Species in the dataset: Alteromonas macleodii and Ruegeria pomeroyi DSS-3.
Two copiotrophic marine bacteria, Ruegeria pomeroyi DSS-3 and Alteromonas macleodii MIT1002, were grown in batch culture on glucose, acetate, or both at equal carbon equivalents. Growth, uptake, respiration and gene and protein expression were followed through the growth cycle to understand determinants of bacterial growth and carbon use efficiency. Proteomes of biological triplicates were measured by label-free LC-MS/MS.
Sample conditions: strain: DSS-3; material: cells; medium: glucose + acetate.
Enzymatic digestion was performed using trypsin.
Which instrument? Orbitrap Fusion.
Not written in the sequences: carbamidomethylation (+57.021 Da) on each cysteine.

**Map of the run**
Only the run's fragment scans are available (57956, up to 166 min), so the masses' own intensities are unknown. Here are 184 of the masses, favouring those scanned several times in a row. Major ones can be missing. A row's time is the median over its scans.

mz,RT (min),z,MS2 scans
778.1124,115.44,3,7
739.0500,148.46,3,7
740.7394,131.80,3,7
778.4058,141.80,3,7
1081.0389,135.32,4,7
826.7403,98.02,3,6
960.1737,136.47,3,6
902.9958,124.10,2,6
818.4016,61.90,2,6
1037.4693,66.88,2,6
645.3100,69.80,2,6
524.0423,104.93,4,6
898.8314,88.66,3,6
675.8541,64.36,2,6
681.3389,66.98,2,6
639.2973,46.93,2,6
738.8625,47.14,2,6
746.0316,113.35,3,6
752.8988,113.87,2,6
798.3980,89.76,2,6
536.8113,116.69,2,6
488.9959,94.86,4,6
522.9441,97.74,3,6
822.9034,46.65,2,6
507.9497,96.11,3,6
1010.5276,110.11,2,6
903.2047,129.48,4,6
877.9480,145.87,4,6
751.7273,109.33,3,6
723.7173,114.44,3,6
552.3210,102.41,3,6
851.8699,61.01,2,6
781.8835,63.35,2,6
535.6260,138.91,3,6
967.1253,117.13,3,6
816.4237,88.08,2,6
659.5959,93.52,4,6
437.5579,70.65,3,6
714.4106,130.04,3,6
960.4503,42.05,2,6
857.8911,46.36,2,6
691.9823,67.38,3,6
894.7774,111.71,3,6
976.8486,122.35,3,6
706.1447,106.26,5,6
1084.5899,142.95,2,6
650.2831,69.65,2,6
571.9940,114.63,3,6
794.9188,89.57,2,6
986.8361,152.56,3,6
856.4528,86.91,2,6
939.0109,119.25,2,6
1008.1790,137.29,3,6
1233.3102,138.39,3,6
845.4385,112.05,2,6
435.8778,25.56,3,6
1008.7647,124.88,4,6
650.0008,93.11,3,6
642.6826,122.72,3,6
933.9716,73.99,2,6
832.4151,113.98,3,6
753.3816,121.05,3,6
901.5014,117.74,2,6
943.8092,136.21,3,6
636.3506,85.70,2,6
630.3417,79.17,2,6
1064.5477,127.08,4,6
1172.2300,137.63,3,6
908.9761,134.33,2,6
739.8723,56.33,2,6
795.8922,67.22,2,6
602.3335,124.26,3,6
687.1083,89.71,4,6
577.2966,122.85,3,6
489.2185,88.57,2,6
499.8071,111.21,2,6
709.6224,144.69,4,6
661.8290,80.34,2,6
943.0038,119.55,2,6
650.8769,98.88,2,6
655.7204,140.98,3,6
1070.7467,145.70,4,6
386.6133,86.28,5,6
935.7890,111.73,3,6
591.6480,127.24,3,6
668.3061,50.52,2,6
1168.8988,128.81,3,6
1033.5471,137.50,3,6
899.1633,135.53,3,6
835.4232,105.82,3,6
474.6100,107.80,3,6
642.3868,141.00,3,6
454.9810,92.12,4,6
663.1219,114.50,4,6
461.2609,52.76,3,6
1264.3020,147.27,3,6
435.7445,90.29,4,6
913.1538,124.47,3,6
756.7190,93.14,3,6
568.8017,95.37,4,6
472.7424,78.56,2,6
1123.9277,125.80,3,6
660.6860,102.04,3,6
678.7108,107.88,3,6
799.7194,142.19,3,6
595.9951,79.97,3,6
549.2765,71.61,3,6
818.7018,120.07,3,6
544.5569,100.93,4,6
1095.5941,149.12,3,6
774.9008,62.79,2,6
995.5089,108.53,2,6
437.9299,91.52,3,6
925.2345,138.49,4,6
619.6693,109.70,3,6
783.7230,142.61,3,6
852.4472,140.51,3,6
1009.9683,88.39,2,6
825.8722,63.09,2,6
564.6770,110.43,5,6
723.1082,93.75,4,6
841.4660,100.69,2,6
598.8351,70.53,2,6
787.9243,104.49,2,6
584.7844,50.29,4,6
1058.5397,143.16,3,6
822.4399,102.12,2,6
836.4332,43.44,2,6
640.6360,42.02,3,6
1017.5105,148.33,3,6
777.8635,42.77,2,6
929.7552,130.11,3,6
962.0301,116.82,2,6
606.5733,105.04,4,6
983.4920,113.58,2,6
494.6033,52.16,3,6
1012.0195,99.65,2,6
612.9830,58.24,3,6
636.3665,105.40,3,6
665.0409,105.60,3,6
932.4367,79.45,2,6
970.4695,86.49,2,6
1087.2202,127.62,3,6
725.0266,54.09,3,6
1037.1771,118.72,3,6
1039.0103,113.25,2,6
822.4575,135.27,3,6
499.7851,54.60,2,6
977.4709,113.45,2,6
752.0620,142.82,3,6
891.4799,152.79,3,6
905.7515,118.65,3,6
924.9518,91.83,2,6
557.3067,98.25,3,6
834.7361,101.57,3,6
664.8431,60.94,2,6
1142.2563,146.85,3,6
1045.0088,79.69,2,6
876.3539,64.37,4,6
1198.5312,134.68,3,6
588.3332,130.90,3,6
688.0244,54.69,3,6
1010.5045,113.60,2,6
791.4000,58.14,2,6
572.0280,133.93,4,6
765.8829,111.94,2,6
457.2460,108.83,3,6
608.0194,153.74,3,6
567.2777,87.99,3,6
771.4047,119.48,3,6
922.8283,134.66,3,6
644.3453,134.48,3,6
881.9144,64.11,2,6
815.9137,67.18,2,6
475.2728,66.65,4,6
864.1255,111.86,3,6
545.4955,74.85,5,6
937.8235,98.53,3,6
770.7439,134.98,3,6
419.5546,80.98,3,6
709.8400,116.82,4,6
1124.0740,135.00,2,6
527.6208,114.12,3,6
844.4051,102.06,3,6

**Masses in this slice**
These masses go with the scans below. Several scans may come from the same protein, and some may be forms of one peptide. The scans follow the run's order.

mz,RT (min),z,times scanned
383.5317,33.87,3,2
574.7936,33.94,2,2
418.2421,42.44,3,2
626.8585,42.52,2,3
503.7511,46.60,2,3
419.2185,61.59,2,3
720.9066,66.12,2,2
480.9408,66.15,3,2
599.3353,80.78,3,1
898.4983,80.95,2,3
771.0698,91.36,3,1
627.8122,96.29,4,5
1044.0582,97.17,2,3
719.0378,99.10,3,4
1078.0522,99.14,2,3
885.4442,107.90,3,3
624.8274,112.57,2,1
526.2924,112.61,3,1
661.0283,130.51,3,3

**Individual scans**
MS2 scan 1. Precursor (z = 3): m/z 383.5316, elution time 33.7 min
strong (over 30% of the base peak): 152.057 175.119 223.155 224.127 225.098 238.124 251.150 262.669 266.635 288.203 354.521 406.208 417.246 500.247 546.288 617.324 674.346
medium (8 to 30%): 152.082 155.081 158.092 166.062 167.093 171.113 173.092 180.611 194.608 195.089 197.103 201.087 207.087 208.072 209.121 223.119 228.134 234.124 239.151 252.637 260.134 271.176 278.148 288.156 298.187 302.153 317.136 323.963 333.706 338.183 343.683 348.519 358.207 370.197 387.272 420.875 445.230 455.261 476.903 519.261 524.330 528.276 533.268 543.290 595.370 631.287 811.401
Annotation:
158.092	y1-17
167.093	HG-28 internal
173.092	AE-28 internal
175.119	y1
195.089	HG internal
197.103	a2
201.087	AE internal
207.087	b2-18
223.155	HL-28 internal
225.098	b2
238.124	b4^2
251.150	HL internal
266.635	b5^2
271.176	y2-17
288.203	y2
302.153	b6^2
338.183	b3
354.521	y9^3
406.208	y7^2
417.246	y3
445.230	HLHG internal
528.276	y4-18
546.288	y4
617.324	y5
674.346	y6
811.401	y7
Proposed peptide: SHLHGAEELR
Assignment confidence: almost certain, 99%
Protein: Type I secretion system ATPase (SPO3728, Q5LM36)

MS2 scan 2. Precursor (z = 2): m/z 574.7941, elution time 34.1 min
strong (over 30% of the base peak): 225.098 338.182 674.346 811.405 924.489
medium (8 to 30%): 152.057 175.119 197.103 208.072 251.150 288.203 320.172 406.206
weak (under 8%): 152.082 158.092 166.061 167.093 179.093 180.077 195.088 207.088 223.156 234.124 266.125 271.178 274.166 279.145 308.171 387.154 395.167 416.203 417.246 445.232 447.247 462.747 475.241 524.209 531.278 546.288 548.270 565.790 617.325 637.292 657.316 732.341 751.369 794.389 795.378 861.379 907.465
Same neutral mass as scan 1, in a different charge state and at about the same time. Shared peaks include that scan's y1, y2, y3, y4, y5, y6, y7 and y7^2.
Annotation:
158.092	y1-17
167.093	HG-28 internal
175.119	y1
195.088	HG internal
197.103	a2
207.088	b2-18
223.156	HL-28 internal
225.098	b2
251.150	HL internal
266.125	HGA internal
271.178	y2-17
288.203	y2
308.171	LHG internal
320.172	b3-18
338.182	b3
387.154	GAEE internal
395.167	HGAE internal
406.206	y7^2
417.246	y3
445.232	HLHG internal
447.247	a4
462.747	y8^2
475.241	b4
531.278	y9^2
546.288	y4
565.790	p-18^2
617.325	y5
657.316	y6-17
674.346	y6
732.341	b7
811.405	y7
861.379	b8
907.465	y8-17
924.489	y8
Proposed peptide: SHLHGAEELR
Assignment confidence: almost certain, 99%
Protein: Type I secretion system ATPase (SPO3728, Q5LM36)

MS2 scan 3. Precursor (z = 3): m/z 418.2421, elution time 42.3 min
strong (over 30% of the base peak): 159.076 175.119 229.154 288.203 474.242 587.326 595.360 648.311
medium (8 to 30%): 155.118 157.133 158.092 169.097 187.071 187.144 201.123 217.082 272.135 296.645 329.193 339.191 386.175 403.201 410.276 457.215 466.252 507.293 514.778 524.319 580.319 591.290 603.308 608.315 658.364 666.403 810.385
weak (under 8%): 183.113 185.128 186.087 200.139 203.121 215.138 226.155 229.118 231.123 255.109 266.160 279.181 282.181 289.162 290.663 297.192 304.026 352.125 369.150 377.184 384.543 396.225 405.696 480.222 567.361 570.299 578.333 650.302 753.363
Annotation:
157.133	AL-28 internal
158.092	y1-17
169.097	PA internal
175.119	y1
185.128	AL internal
186.087	NA internal
226.155	b2
272.135	y2-17
279.181	b3-18
282.181	PAL internal
289.162	y2
297.192	b3
386.175	y3-17
396.225	PALN internal
403.201	y3
410.276	b4
457.215	y4-17
474.242	y4
507.293	b5-17
524.319	b5
567.361	a6
570.299	y5-17
578.333	b6-17
587.326	y5
595.360	b6
658.364	y6
Proposed peptide: KPALNAAIANNR
Assignment confidence: almost certain, 99%
Protein: Type I secretion system ATPase (SPO3728, Q5LM36)

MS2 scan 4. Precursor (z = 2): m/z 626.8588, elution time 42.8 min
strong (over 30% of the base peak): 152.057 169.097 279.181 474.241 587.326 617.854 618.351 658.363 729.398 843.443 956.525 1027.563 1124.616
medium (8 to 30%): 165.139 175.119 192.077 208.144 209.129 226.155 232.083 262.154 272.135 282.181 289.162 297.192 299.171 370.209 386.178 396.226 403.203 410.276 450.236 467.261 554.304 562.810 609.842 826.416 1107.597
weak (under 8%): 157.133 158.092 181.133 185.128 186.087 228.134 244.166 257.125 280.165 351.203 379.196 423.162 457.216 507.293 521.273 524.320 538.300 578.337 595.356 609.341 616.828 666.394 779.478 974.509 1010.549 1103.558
Same neutral mass as scan 3, at another charge. Shared peaks include that scan's b5, b6, y1, y2, y3, y4, y5 and y6.
Annotation:
157.133	AL-28 internal
158.092	y1-17
169.097	PA internal
175.119	y1
185.128	AL internal
186.087	NA internal
208.144	b2-18
209.129	b2-17
226.155	b2
228.134	LN internal
257.125	NAA internal
272.135	y2-17
279.181	b3-18
280.165	b3-17
282.181	PAL internal
289.162	y2
297.192	b3
299.171	ALN internal
370.209	ALNA internal
386.178	y3-17
396.226	PALN internal
403.203	y3
410.276	b4
457.216	y4-17
467.261	PALNA internal
474.241	y4
507.293	b5-17
524.320	b5
538.300	PALNAA internal
554.304	y11-17^2
562.810	y11^2
587.326	y5
595.356	b6
617.854	p-18^2
618.351	p-17^2
658.363	y6
666.394	b7
729.398	y7
779.478	b8
826.416	y8-17
843.443	y8
956.525	y9
1027.563	y10
1107.597	y11-17
1124.616	y11
Proposed peptide: KPALNAAIANNR
Assignment confidence: almost certain, 99%
Protein: Type I secretion system ATPase (SPO3728, Q5LM36)

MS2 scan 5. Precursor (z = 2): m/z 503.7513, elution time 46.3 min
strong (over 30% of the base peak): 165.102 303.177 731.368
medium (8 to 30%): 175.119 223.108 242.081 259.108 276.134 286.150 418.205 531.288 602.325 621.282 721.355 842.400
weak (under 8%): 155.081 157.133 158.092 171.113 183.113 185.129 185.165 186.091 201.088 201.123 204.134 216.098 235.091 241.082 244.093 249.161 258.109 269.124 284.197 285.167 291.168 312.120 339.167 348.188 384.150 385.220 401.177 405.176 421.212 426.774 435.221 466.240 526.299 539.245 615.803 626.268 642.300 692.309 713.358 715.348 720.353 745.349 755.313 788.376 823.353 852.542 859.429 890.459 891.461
Annotation:
157.133	AL-28 internal
158.092	y1-17
175.119	y1
185.129	AL internal
201.088	EA internal
216.098	DQ-28 internal
244.093	DQ internal
258.109	QE internal
259.108	b2-17
276.134	b2
285.167	y2-18
286.150	y2-17
303.177	y2
401.177	y3-17
405.176	b3
418.205	y3
421.212	y7-18^2
531.288	y4
602.325	y5
713.358	y6-18
731.368	y6
842.400	y7-17
859.429	y7
Proposed peptide: FQEALDQR
Assignment confidence: almost certain, 99%
Protein: Type I secretion system ATPase (SPO3728, Q5LM36)

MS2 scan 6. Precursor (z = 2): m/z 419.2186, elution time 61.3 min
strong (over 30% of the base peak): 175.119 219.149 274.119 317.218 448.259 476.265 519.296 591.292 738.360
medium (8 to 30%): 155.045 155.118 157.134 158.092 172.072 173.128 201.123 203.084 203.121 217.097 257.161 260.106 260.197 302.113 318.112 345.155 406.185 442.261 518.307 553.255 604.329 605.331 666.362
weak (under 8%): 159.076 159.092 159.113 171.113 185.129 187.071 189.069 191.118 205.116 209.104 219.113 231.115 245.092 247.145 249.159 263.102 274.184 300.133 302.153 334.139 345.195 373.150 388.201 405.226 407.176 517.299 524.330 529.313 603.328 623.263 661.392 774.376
Annotation:
158.092	y1-17
175.119	y1
219.149	a2
247.145	b2
257.161	y2-17
274.184	y2
302.153	AMV internal
318.112	DAM internal
334.139	FDA internal
388.201	y3-17
405.226	y3
476.265	y4
591.292	y5
738.360	y6
Proposed peptide: VFDAMVR
Assignment confidence: almost certain, 99%
Protein: Type I secretion system ATPase (SPO3728, Q5LM36)
Apparently also in the isolation window: GNFAMGIK (2+), giving b2 172.072, y2 260.197, y3 317.218, y4 448.259, y5 519.296, y6 666.362

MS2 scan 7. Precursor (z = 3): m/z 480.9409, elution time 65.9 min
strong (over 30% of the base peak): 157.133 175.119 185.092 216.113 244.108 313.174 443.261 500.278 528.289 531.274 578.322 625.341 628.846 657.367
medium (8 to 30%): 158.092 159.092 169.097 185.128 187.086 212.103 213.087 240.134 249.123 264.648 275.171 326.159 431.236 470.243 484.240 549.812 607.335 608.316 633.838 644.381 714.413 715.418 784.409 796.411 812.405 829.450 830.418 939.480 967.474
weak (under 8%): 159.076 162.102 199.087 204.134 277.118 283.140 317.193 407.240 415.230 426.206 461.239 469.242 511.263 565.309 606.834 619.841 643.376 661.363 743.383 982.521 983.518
Annotation:
157.133	a2
158.092	y1-17
159.092	imm W
175.119	y1
185.128	b2
283.140	PAGG internal
407.240	y8^2
415.230	y4-17
500.278	y9^2
549.812	y10^2
578.322	y11^2
619.841	y12-18^2
625.341	b13-17^2
628.846	y12^2
657.367	y7
982.521	y9-17
983.518	y9-17 13C
Proposed peptide: ALTGVWRPAGGTVR
Assignment confidence: almost certain, 99%
Protein: Type I secretion system ATPase (SPO3728, Q5LM36)

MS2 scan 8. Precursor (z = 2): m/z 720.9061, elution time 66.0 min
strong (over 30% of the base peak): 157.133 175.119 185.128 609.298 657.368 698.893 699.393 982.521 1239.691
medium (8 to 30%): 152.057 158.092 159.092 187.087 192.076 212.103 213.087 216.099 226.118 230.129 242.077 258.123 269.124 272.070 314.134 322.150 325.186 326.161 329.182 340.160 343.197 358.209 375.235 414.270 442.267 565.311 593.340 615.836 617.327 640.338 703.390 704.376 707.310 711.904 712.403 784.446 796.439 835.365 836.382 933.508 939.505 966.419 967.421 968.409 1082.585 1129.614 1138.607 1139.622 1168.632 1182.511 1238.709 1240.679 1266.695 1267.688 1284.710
Same neutral mass as scan 7, in a different charge state and at about the same time. Shared peaks include that scan's b2, y1 and y7.
Annotation:
157.133	a2
158.092	y1-17
159.092	imm W
175.119	y1
185.128	b2
216.099	GGT internal
226.118	PAG internal
325.186	b4-18
343.197	b4
358.209	y3-17
375.235	y3
414.270	a5
442.267	b5
640.338	y7-17
657.368	y7
711.904	p-18^2
712.403	p-18^2 13C
784.446	b7
796.439	y8-17
982.521	y9-17
1138.607	y11-17
1266.695	b13
1267.688	b13 13C
Proposed peptide: ALTGVWRPAGGTVR
Assignment confidence: highly likely, 90%
Protein: Type I secretion system ATPase (SPO3728, Q5LM36)

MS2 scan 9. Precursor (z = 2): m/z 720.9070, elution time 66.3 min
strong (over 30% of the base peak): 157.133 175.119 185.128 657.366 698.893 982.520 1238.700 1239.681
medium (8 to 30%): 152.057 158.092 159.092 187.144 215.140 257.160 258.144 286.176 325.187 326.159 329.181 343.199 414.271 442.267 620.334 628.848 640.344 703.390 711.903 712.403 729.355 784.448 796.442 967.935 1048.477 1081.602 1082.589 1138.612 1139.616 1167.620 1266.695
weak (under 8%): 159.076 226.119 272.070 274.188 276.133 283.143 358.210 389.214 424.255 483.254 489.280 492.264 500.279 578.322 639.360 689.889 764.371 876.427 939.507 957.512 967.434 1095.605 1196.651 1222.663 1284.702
Same neutral mass as scan 7, in a different charge state and at about the same time. Shared peaks include scan 7's b2, y1, y7, y9^2, y11^2 and y12^2.
Annotation:
157.133	a2
158.092	y1-17
159.076	TG internal
159.092	imm W
175.119	y1
185.128	b2
187.144	LT-28 internal
215.140	LT internal
226.119	PAG internal
257.160	y2-17
258.144	TGV internal
274.188	y2
283.143	PAGG internal
286.176	b3
325.187	b4-18
343.199	b4
358.210	y3-17
414.271	a5
424.255	b5-18
442.267	b5
483.254	PAGGTV internal
489.280	y5
500.279	y9^2
578.322	y11^2
620.334	y12-17^2
628.848	y12^2
639.360	y7-18
640.344	y7-17
657.366	y7
711.903	p-18^2
712.403	p-18^2 13C
784.448	b7
796.442	y8-17
982.520	y9-17
1081.602	y10-17
1138.612	y11-17
1139.616	y11-17 13C
1167.620	b12
1238.700	a13
1266.695	b13
Proposed peptide: ALTGVWRPAGGTVR
Assignment confidence: almost certain, 99%
Protein: Type I secretion system ATPase (SPO3728, Q5LM36)

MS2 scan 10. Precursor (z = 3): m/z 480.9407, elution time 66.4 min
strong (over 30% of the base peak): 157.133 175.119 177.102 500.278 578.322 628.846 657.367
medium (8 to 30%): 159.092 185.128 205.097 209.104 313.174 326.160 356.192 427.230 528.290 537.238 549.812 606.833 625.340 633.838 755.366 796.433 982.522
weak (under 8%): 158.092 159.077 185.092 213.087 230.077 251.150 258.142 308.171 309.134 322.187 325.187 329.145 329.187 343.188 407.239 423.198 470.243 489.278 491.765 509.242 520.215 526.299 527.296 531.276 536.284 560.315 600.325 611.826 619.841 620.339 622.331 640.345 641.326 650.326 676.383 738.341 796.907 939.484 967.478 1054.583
Same precursor as scan 7 and at about the same time. Recurring here: that scan's b2, y1, y7, y8^2, y9^2, y10^2, y11^2 and y12^2.
Annotation:
157.133	a2
158.092	y1-17
159.077	TG internal
159.092	imm W
175.119	y1
185.128	b2
325.187	b4-18
329.187	y7^2
343.188	WR internal
407.239	y8^2
489.278	y5
491.765	y9-17^2
500.278	y9^2
549.812	y10^2
560.315	y6
578.322	y11^2
619.841	y12-18^2
620.339	y12-17^2
625.340	b13-17^2
628.846	y12^2
640.345	y7-17
657.367	y7
676.383	y13-18^2
982.522	y9-17
Proposed peptide: ALTGVWRPAGGTVR
Assignment confidence: almost certain, 99%
Protein: Type I secretion system ATPase (SPO3728, Q5LM36)

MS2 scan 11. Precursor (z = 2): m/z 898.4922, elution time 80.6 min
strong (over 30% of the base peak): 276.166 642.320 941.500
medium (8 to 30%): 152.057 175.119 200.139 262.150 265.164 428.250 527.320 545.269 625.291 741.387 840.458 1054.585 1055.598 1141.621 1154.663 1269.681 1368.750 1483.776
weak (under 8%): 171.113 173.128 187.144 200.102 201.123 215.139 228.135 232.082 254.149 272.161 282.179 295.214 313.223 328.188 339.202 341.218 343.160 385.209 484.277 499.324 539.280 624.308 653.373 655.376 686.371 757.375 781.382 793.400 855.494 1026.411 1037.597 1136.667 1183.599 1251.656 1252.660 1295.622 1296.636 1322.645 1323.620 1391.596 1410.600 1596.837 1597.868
Annotation:
173.128	SL-28 internal
175.119	y1
187.144	LT-28 internal
200.139	b2
201.123	SL internal
215.139	LT internal
228.135	VQ internal
276.166	y2
295.214	b3-18
313.223	b3
328.188	LDV internal
343.160	DVQ internal
428.250	b4
499.324	a5
527.320	b5
545.269	y5
624.308	y6-18
625.291	y6-17
642.320	y6
655.376	b6
741.387	y7
840.458	y8
855.494	b8
941.500	y9
1037.597	b10-18
1054.585	y10
1055.598	b10
1136.667	b11-18
1141.621	y11
1154.663	b11
1251.656	y12-18
1252.660	y12-17
1269.681	y12
1368.750	y13
1483.776	y14
Proposed peptide: AKLDVQSLTVVPPGDTR
Assignment confidence: highly likely, 90%
Protein: Type I secretion system ATPase (SPO3728, Q5LM36)

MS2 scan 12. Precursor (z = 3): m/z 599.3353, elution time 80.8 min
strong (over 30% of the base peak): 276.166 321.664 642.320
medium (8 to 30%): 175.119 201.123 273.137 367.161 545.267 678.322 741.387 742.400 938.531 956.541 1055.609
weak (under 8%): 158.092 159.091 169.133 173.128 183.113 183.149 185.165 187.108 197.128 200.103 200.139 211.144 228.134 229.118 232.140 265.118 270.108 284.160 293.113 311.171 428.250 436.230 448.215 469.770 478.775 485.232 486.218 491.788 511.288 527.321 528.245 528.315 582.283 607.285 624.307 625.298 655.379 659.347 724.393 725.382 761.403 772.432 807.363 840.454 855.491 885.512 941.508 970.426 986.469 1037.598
Same neutral mass as scan 11, at another charge and at about the same time. The peaks in common include scan 11's b10, y1, y2, y5, y6, y7, y8 and y9.
Annotation:
158.092	y1-17
169.133	VP-28 internal
173.128	SL-28 internal
175.119	y1
183.113	b2-17
197.128	VP internal
200.139	b2
201.123	SL internal
228.134	VQ internal
270.108	PGD internal
273.137	y5^2
276.166	y2
321.664	y6^2
367.161	PPGD internal
428.250	b4
448.215	y4
469.770	b9-18^2
478.775	b9^2
527.321	b5
528.245	y5-17
545.267	y5
624.307	y6-18
625.298	y6-17
642.320	y6
655.379	b6
724.393	b7-18
725.382	b7-17
741.387	y7
840.454	y8
855.491	b8
938.531	b9-18
941.508	y9
956.541	b9
1037.598	b10-18
1055.609	b10
Proposed peptide: AKLDVQSLTVVPPGDTR
Assignment confidence: almost certain, 99%
Protein: Type I secretion system ATPase (SPO3728, Q5LM36)
Apparently also in the isolation window: DLYEAMETAR (2+), giving b2 229.118, y5 607.285, y6 678.322, y7 807.363, y8 970.426

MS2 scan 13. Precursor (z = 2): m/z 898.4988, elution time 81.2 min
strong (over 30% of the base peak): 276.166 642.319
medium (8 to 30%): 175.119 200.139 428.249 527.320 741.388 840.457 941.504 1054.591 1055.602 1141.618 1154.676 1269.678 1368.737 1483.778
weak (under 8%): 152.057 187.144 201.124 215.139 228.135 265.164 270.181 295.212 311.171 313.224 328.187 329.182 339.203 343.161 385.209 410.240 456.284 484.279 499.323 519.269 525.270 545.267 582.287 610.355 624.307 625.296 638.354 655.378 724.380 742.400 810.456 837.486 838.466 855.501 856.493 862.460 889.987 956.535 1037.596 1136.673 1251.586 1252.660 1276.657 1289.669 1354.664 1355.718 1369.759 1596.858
The same neutral mass as scan 12, at another charge and at about the same time. Shared peaks include scan 12's b10, y1, y2, y5, y6, y7, y8 and y9.
Annotation:
175.119	y1
187.144	LT-28 internal
200.139	b2
201.124	SL internal
215.139	LT internal
228.135	VQ internal
276.166	y2
295.212	b3-18
311.171	QSL-18 internal
313.224	b3
328.187	LDV internal
329.182	QSL internal
343.161	DVQ internal
410.240	b4-18
428.249	b4
456.284	KLDV internal
499.323	a5
527.320	b5
545.267	y5
624.307	y6-18
625.296	y6-17
638.354	b6-17
642.319	y6
655.378	b6
741.388	y7
742.400	b7
837.486	b8-18
838.466	b8-17
840.457	y8
855.501	b8
889.987	p-17^2
941.504	y9
956.535	b9
1037.596	b10-18
1054.591	y10
1055.602	b10
1136.673	b11-18
1141.618	y11
1154.676	b11
1252.660	y12-17
1269.678	y12
1368.737	y13
1483.778	y14
1596.858	y15
Proposed peptide: AKLDVQSLTVVPPGDTR
Assignment confidence: almost certain, 99%
Protein: Type I secretion system ATPase (SPO3728, Q5LM36)

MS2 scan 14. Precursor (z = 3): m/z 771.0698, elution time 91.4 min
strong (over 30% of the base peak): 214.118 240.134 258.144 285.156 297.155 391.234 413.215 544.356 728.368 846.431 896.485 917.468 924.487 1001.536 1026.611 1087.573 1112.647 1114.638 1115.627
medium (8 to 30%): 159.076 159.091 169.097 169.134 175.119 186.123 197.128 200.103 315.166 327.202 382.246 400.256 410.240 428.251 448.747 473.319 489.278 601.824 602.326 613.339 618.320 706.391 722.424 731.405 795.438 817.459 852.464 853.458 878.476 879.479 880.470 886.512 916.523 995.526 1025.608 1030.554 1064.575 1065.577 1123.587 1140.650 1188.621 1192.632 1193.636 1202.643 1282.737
Annotation:
175.119	y1
240.134	SAV-18 internal
258.144	SAV internal
297.155	SVQ-18 internal
315.166	SVQ internal
413.215	b8^2
489.278	y4
613.339	b6
618.320	y5
728.368	b7
731.405	y6
846.431	y7
917.468	y8
924.487	b9
995.526	b10
1030.554	y9
1087.573	y10
1123.587	b11
1188.621	y11
Proposed peptide: RSAVAQDPVAQTGLADLESVQR
Assignment confidence: almost certain, 99%
Protein: Type I secretion system ATPase (SPO3728, Q5LM36)

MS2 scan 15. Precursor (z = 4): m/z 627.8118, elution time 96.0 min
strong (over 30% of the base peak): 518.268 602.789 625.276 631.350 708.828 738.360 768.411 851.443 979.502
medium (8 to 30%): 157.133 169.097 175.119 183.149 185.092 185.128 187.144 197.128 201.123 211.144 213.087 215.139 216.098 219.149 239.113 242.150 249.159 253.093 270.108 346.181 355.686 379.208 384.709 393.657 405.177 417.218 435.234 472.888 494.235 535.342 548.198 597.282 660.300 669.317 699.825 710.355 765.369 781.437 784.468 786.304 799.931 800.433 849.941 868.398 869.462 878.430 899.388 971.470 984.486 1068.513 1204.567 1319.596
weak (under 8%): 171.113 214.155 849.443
Annotation:
171.113	AV internal
175.119	y1
183.149	LP-28 internal
185.092	PD-28 internal
187.144	IT-28 internal
197.128	IT-18 internal
211.144	LP internal
213.087	PD internal
214.155	a3
215.139	IT internal
239.113	TH internal
242.150	b3
253.093	HD internal
270.108	PDG internal
346.181	y4
379.208	b4
384.709	y8^2
417.218	y5
435.234	y9^2
472.888	y14^3
494.235	b5
518.268	y6
548.198	PDGYD internal
597.282	a6
602.789	y12^2
625.276	b6
631.350	y7
660.300	y13^2
699.825	y14-18^2
708.828	y14^2
738.360	b7
765.369	y15^2
768.411	y8
851.443	b8
869.462	y9
979.502	b9
984.486	y10
1204.567	y12
1319.596	y13
Proposed peptide: AAVHDMILQLPDGYDTHITAGGGR
Assignment confidence: almost certain, 99%
Protein: Type I secretion system ATPase (SPO3728, Q5LM36)

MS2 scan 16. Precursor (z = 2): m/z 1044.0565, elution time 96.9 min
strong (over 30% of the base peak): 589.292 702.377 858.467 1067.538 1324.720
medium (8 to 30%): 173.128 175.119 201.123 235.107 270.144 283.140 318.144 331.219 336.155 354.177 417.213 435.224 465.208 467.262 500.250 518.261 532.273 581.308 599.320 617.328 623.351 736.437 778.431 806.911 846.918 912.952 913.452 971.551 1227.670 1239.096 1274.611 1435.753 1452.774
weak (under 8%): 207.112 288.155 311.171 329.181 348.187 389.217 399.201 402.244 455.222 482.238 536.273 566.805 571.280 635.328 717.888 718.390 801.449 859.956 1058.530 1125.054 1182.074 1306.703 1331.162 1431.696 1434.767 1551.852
Annotation:
173.128	a2
201.123	b2
207.112	SF-28 internal
235.107	SF internal
270.144	b3-18
283.140	QPG internal
288.155	b3
311.171	TVQ-18 internal
318.144	SFT-18 internal
329.181	TVQ internal
336.155	SFT internal
348.187	y4
354.177	PGQA internal
417.213	b4-18
435.224	b4
467.262	PGQAI internal
518.261	b5-18
532.273	y6
536.273	b5
571.280	y7-18
589.292	y7
617.328	b6-18
702.377	y8
717.888	y16-18^2
718.390	y16-18^2 13C
801.449	y9
858.467	y10
971.551	y11
1227.670	y14
1306.703	y15-18
1324.720	y15
1434.767	y16-18
1435.753	y16-17
1452.774	y16
1551.852	y17
Proposed peptide: TVSFTVQPGQAIGVIGPSGSGK
Assignment confidence: almost certain, 98%
Protein: Type I secretion system ATPase (SPO3728, Q5LM36)

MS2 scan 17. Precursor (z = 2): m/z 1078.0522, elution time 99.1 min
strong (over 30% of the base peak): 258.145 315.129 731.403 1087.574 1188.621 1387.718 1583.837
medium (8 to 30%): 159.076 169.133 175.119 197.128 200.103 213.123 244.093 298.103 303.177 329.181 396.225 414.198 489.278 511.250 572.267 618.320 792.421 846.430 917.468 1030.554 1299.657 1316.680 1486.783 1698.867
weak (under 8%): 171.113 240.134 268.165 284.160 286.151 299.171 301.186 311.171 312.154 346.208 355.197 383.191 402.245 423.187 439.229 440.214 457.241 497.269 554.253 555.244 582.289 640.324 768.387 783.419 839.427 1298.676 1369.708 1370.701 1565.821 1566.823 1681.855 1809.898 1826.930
Compared with scan 14, this peptide measures about 156.10 Da lighter. Recurring here: that scan's y4, y5, y6, y7, y8, y9, y10 and y11. Shifted by that mass: scan 14's b6 to 457.241 (b5 here), b7 to 572.267 (b6 here), b9 to 768.387 (b8 here), b10 to 839.427 (b9 here).
Annotation:
159.076	b2
169.133	PV-28 internal
171.113	AV internal
175.119	y1
197.128	PV internal
200.103	AQ internal
240.134	b3-18
244.093	QD internal
258.145	b3
268.165	PVA internal
286.151	y2-17
299.171	VAQ internal
301.186	a4
303.177	y2
311.171	b4-18
312.154	DPV internal
315.129	AQD internal
329.181	b4
383.191	DPVA internal
396.225	PVAQ internal
402.245	y3
414.198	VAQD internal
439.229	b5-18
440.214	b5-17
457.241	b5
489.278	y4
497.269	PVAQT internal
554.253	b6-18
555.244	b6-17
572.267	b6
618.320	y5
731.403	y6
768.387	b8
783.419	y15-18^2
792.421	y15^2
839.427	b9
846.430	y7
917.468	y8
1030.554	y9
1087.574	y10
1188.621	y11
1298.676	y12-18
1299.657	y12-17
1316.680	y12
1369.708	y13-18
1370.701	y13-17
1387.718	y13
1486.783	y14
1565.821	y15-18
1566.823	y15-17
1583.837	y15
1698.867	y16
1809.898	y17-17
1826.930	y17
Proposed peptide: SAVAQDPVAQTGLADLESVQR
Assignment confidence: almost certain, 99%
Protein: Type I secretion system ATPase (SPO3728, Q5LM36)

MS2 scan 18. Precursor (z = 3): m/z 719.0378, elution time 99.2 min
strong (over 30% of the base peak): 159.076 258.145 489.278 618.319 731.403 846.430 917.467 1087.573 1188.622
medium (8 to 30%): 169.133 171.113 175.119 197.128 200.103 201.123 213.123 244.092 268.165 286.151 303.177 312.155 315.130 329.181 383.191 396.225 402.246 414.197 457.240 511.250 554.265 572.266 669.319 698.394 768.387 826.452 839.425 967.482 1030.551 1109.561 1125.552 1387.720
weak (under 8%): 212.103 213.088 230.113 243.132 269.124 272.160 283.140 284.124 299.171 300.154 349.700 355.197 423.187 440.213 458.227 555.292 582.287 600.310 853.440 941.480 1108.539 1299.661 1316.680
Same neutral mass as scan 17, in a different charge state and at about the same time. Shared peaks include that scan's y6, y7, y8, y9, y10, y11, y12 and y13.
Annotation:
159.076	b2
169.133	PV-28 internal
171.113	AV internal
175.119	y1
197.128	PV internal
200.103	AQ internal
212.103	QT-18 internal
213.088	DP internal
230.113	QT internal
243.132	LE internal
244.092	QD internal
258.145	b3
268.165	PVA internal
272.160	TGL internal
286.151	y2-17
299.171	VAQ internal
300.154	LAD internal
303.177	y2
312.155	DPV internal
315.130	AQD internal
329.181	b4
383.191	DPVA internal
396.225	PVAQ internal
402.246	y3
414.197	VAQD internal
440.213	b5-17
457.240	b5
489.278	y4
572.266	b6
600.310	y5-18
618.319	y5
669.319	b7
731.403	y6
768.387	b8
839.425	b9
846.430	y7
917.467	y8
967.482	b10
1030.551	y9
1087.573	y10
1125.552	b12
1188.622	y11
1299.661	y12-17
1316.680	y12
1387.720	y13
Proposed peptide: SAVAQDPVAQTGLADLESVQR
Assignment confidence: almost certain, 99%
Protein: Type I secretion system ATPase (SPO3728, Q5LM36)

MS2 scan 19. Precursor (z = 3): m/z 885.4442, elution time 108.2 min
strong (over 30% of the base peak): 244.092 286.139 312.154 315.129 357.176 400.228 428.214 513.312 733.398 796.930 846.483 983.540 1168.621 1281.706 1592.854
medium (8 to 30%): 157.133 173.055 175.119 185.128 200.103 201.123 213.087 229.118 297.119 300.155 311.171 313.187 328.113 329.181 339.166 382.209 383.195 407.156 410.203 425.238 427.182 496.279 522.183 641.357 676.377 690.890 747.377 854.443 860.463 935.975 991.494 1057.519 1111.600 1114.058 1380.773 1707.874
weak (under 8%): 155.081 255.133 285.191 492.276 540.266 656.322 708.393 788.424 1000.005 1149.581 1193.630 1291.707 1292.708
Annotation:
157.133	AL-28 internal
173.055	DG internal
175.119	y1
185.128	AL internal
200.103	GAA internal
201.123	a2
213.087	DP internal
229.118	b2
244.092	DQ internal
286.139	b3
300.155	ALD internal
312.154	PDV internal
313.187	GAAL internal
315.129	DGAA internal
328.113	DPD internal
329.181	a4
339.166	b4-18
357.176	b4
400.228	y3
407.156	DQY internal
410.203	b5-18
425.238	PDVL internal
427.182	DPDV internal
428.214	b5
492.276	y8^2
513.312	y4
522.183	DQYD internal
641.357	y11^2
656.322	b7
676.377	y5
690.890	y12^2
733.398	y6
788.424	y14-17^2
796.930	y14^2
846.483	y7
854.443	y15^2
935.975	y16^2
983.540	y8
991.494	y17-17^2
1000.005	y17^2
1057.519	y18^2
1111.600	y9
1114.058	y19^2
1149.581	y20^2
1168.621	y10
1281.706	y11
1380.773	y12
1592.854	y14
1707.874	y15
Proposed peptide: LDGAALDQYDPDVLGQHIGYLPQR
Assignment confidence: almost certain, 99%
Protein: Type I secretion system ATPase (SPO3728, Q5LM36)

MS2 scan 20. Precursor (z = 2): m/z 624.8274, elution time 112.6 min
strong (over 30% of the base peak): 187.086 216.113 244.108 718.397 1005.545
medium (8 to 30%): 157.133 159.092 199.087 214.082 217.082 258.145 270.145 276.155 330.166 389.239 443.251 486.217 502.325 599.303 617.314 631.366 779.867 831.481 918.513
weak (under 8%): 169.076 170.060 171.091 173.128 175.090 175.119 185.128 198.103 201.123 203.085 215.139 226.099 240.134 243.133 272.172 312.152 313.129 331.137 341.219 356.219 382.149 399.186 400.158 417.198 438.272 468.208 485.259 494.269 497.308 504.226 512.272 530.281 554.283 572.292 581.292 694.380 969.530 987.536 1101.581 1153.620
Annotation:
159.092	imm W
173.128	SL-28 internal
201.123	SL internal
215.139	EL-28 internal
216.113	a2
217.082	SE internal
226.099	b2-18
243.133	EL internal
244.108	b2
258.145	y2-18
276.155	y2
313.129	b3-18
330.166	LSE internal
331.137	b3
356.219	ELL internal
389.239	y3
400.158	b4-18
417.198	SLSE internal
443.251	LSEL internal
485.259	ELLE internal
494.269	y9-18^2
502.325	y4
631.366	y5
718.397	y6
831.481	y7
918.513	y8
987.536	y9-18
1005.545	y9
Proposed peptide: GWSSLSELLEK
Assignment confidence: almost certain, 99%
Protein: Type I secretion system ATPase (SPO3728, Q5LM36)

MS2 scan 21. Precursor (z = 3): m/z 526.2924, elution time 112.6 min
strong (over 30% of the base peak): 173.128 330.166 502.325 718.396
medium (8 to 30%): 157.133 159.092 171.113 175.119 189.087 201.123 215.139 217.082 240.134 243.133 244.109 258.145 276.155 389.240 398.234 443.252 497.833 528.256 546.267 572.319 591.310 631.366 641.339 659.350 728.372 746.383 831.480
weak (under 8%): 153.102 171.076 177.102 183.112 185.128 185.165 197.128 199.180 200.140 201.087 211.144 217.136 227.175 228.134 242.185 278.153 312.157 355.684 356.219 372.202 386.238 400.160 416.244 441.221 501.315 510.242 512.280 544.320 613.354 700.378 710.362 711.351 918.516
Compared with scan 20, this peptide measures about 328.22 Da heavier. Recurring here: that scan's y2, y3, y4, y5, y6, y7 and y8. Shifted by that mass: scan 20's b2 to 572.319 (b5 here), b3 to 659.350 (b6 here).
Annotation:
159.092	imm W
173.128	a2
183.112	b2-18
189.087	SE-28 internal
199.180	LL-28 internal
201.123	b2
215.139	EL-28 internal
217.082	SE internal
227.175	LL internal
242.185	LK internal
243.133	EL internal
244.109	GW internal
258.145	y2-18
276.155	y2
312.157	LSE-18 internal
330.166	LSE internal
356.219	ELL internal
372.202	KGW internal
386.238	b4
389.240	y3
416.244	y7^2
443.252	LSEL internal
502.325	y4
544.320	a5
572.319	b5
613.354	y5-18
631.366	y5
641.339	b6-18
659.350	b6
718.396	y6
728.372	b7-18
746.383	b7
831.480	y7
918.516	y8
Proposed peptide: SLKGWSSLSELLEK
Assignment confidence: almost certain, 99%
Protein: Type I secretion system ATPase (SPO3728, Q5LM36)

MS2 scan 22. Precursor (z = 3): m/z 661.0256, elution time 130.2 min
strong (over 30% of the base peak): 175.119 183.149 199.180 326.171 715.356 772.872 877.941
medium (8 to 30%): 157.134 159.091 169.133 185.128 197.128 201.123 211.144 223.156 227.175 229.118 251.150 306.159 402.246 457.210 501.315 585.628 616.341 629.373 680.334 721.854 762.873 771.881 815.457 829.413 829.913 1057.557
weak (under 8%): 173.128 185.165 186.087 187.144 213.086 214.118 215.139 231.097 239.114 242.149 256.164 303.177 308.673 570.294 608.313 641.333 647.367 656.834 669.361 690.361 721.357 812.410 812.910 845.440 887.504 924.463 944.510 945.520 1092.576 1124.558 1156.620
Annotation:
157.134	a2
159.091	imm W
175.119	y1
185.128	b2
256.164	b3
303.177	y2
326.171	PVE internal
402.246	y3
457.210	PVEM internal
501.315	y4
570.294	y9-17^2
629.373	y5
669.361	PVEMIV internal
815.457	y6
1057.557	y8
1156.620	y9
Proposed peptide: ALAPVEMIVNQWQVVQR
Assignment confidence: almost certain, 99%
Protein: Type I secretion system ATPase (SPO3728, Q5LM36)

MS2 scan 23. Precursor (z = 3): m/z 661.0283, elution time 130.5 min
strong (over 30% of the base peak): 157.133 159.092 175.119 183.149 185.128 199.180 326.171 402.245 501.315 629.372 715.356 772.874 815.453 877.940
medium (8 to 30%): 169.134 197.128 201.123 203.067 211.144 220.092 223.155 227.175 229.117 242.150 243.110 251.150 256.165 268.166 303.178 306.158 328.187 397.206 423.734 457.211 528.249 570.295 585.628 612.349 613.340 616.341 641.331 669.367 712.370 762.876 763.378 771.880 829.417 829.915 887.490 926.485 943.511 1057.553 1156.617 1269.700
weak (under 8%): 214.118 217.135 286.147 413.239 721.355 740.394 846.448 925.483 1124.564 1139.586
Same precursor as scan 22 and at about the same time. Shared peaks include scan 22's y1, y2, y3, y4, y5, y6, y8 and y9.
Annotation:
157.133	a2
159.092	imm W
175.119	y1
185.128	b2
256.165	b3
268.166	APV internal
303.178	y2
326.171	PVE internal
397.206	APVE internal
402.245	y3
457.211	PVEM internal
501.315	y4
570.295	PVEMI internal
612.349	y5-17
629.372	y5
669.367	PVEMIV internal
712.370	b7
815.453	y6
926.485	y7-17
943.511	y7
1057.553	y8
1139.586	y9-17
1156.617	y9
1269.700	y10
Proposed peptide: ALAPVEMIVNQWQVVQR
Assignment confidence: almost certain, 99%
Protein: Type I secretion system ATPase (SPO3728, Q5LM36)

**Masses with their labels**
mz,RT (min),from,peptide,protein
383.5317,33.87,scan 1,SHLHGAEELR,Type I secretion system ATPase (Q5LM36)
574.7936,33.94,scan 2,SHLHGAEELR,Type I secretion system ATPase (Q5LM36)
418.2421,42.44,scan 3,KPALNAAIANNR,Type I secretion system ATPase (Q5LM36)
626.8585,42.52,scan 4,KPALNAAIANNR,Type I secretion system ATPase (Q5LM36)
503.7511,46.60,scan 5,FQEALDQR,Type I secretion system ATPase (Q5LM36)
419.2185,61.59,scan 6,VFDAMVR,Type I secretion system ATPase (Q5LM36)
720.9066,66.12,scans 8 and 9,ALTGVWRPAGGTVR,Type I secretion system ATPase (Q5LM36)
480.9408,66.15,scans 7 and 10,ALTGVWRPAGGTVR,Type I secretion system ATPase (Q5LM36)
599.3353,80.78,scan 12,AKLDVQSLTVVPPGDTR,Type I secretion system ATPase (Q5LM36)
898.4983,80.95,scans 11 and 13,AKLDVQSLTVVPPGDTR,Type I secretion system ATPase (Q5LM36)
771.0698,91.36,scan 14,RSAVAQDPVAQTGLADLESVQR,Type I secretion system ATPase (Q5LM36)
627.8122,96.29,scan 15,AAVHDMILQLPDGYDTHITAGGGR,Type I secretion system ATPase (Q5LM36)
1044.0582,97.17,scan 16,TVSFTVQPGQAIGVIGPSGSGK,Type I secretion system ATPase (Q5LM36)
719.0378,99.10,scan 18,SAVAQDPVAQTGLADLESVQR,Type I secretion system ATPase (Q5LM36)
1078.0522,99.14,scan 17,SAVAQDPVAQTGLADLESVQR,Type I secretion system ATPase (Q5LM36)
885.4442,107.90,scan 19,LDGAALDQYDPDVLGQHIGYLPQR,Type I secretion system ATPase (Q5LM36)
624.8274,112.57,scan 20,GWSSLSELLEK,Type I secretion system ATPase (Q5LM36)
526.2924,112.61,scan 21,SLKGWSSLSELLEK,Type I secretion system ATPase (Q5LM36)
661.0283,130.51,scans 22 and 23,ALAPVEMIVNQWQVVQR,Type I secretion system ATPase (Q5LM36)

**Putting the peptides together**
- Scans 1, 2, 3, 4, 5, 6, 7, 8, 9, 10, 11, 12, 13, 14, 15, 16, 17, 18, 19, 20, 21, 22 and 23: 14 peptides of Type I secretion system ATPase (SPO3728, Q5LM36). These scans cover residues 5-14, 93-129, 183-194, 286-316, 331-347, 352-373, 379-416 and 447-470 of its 577 residues.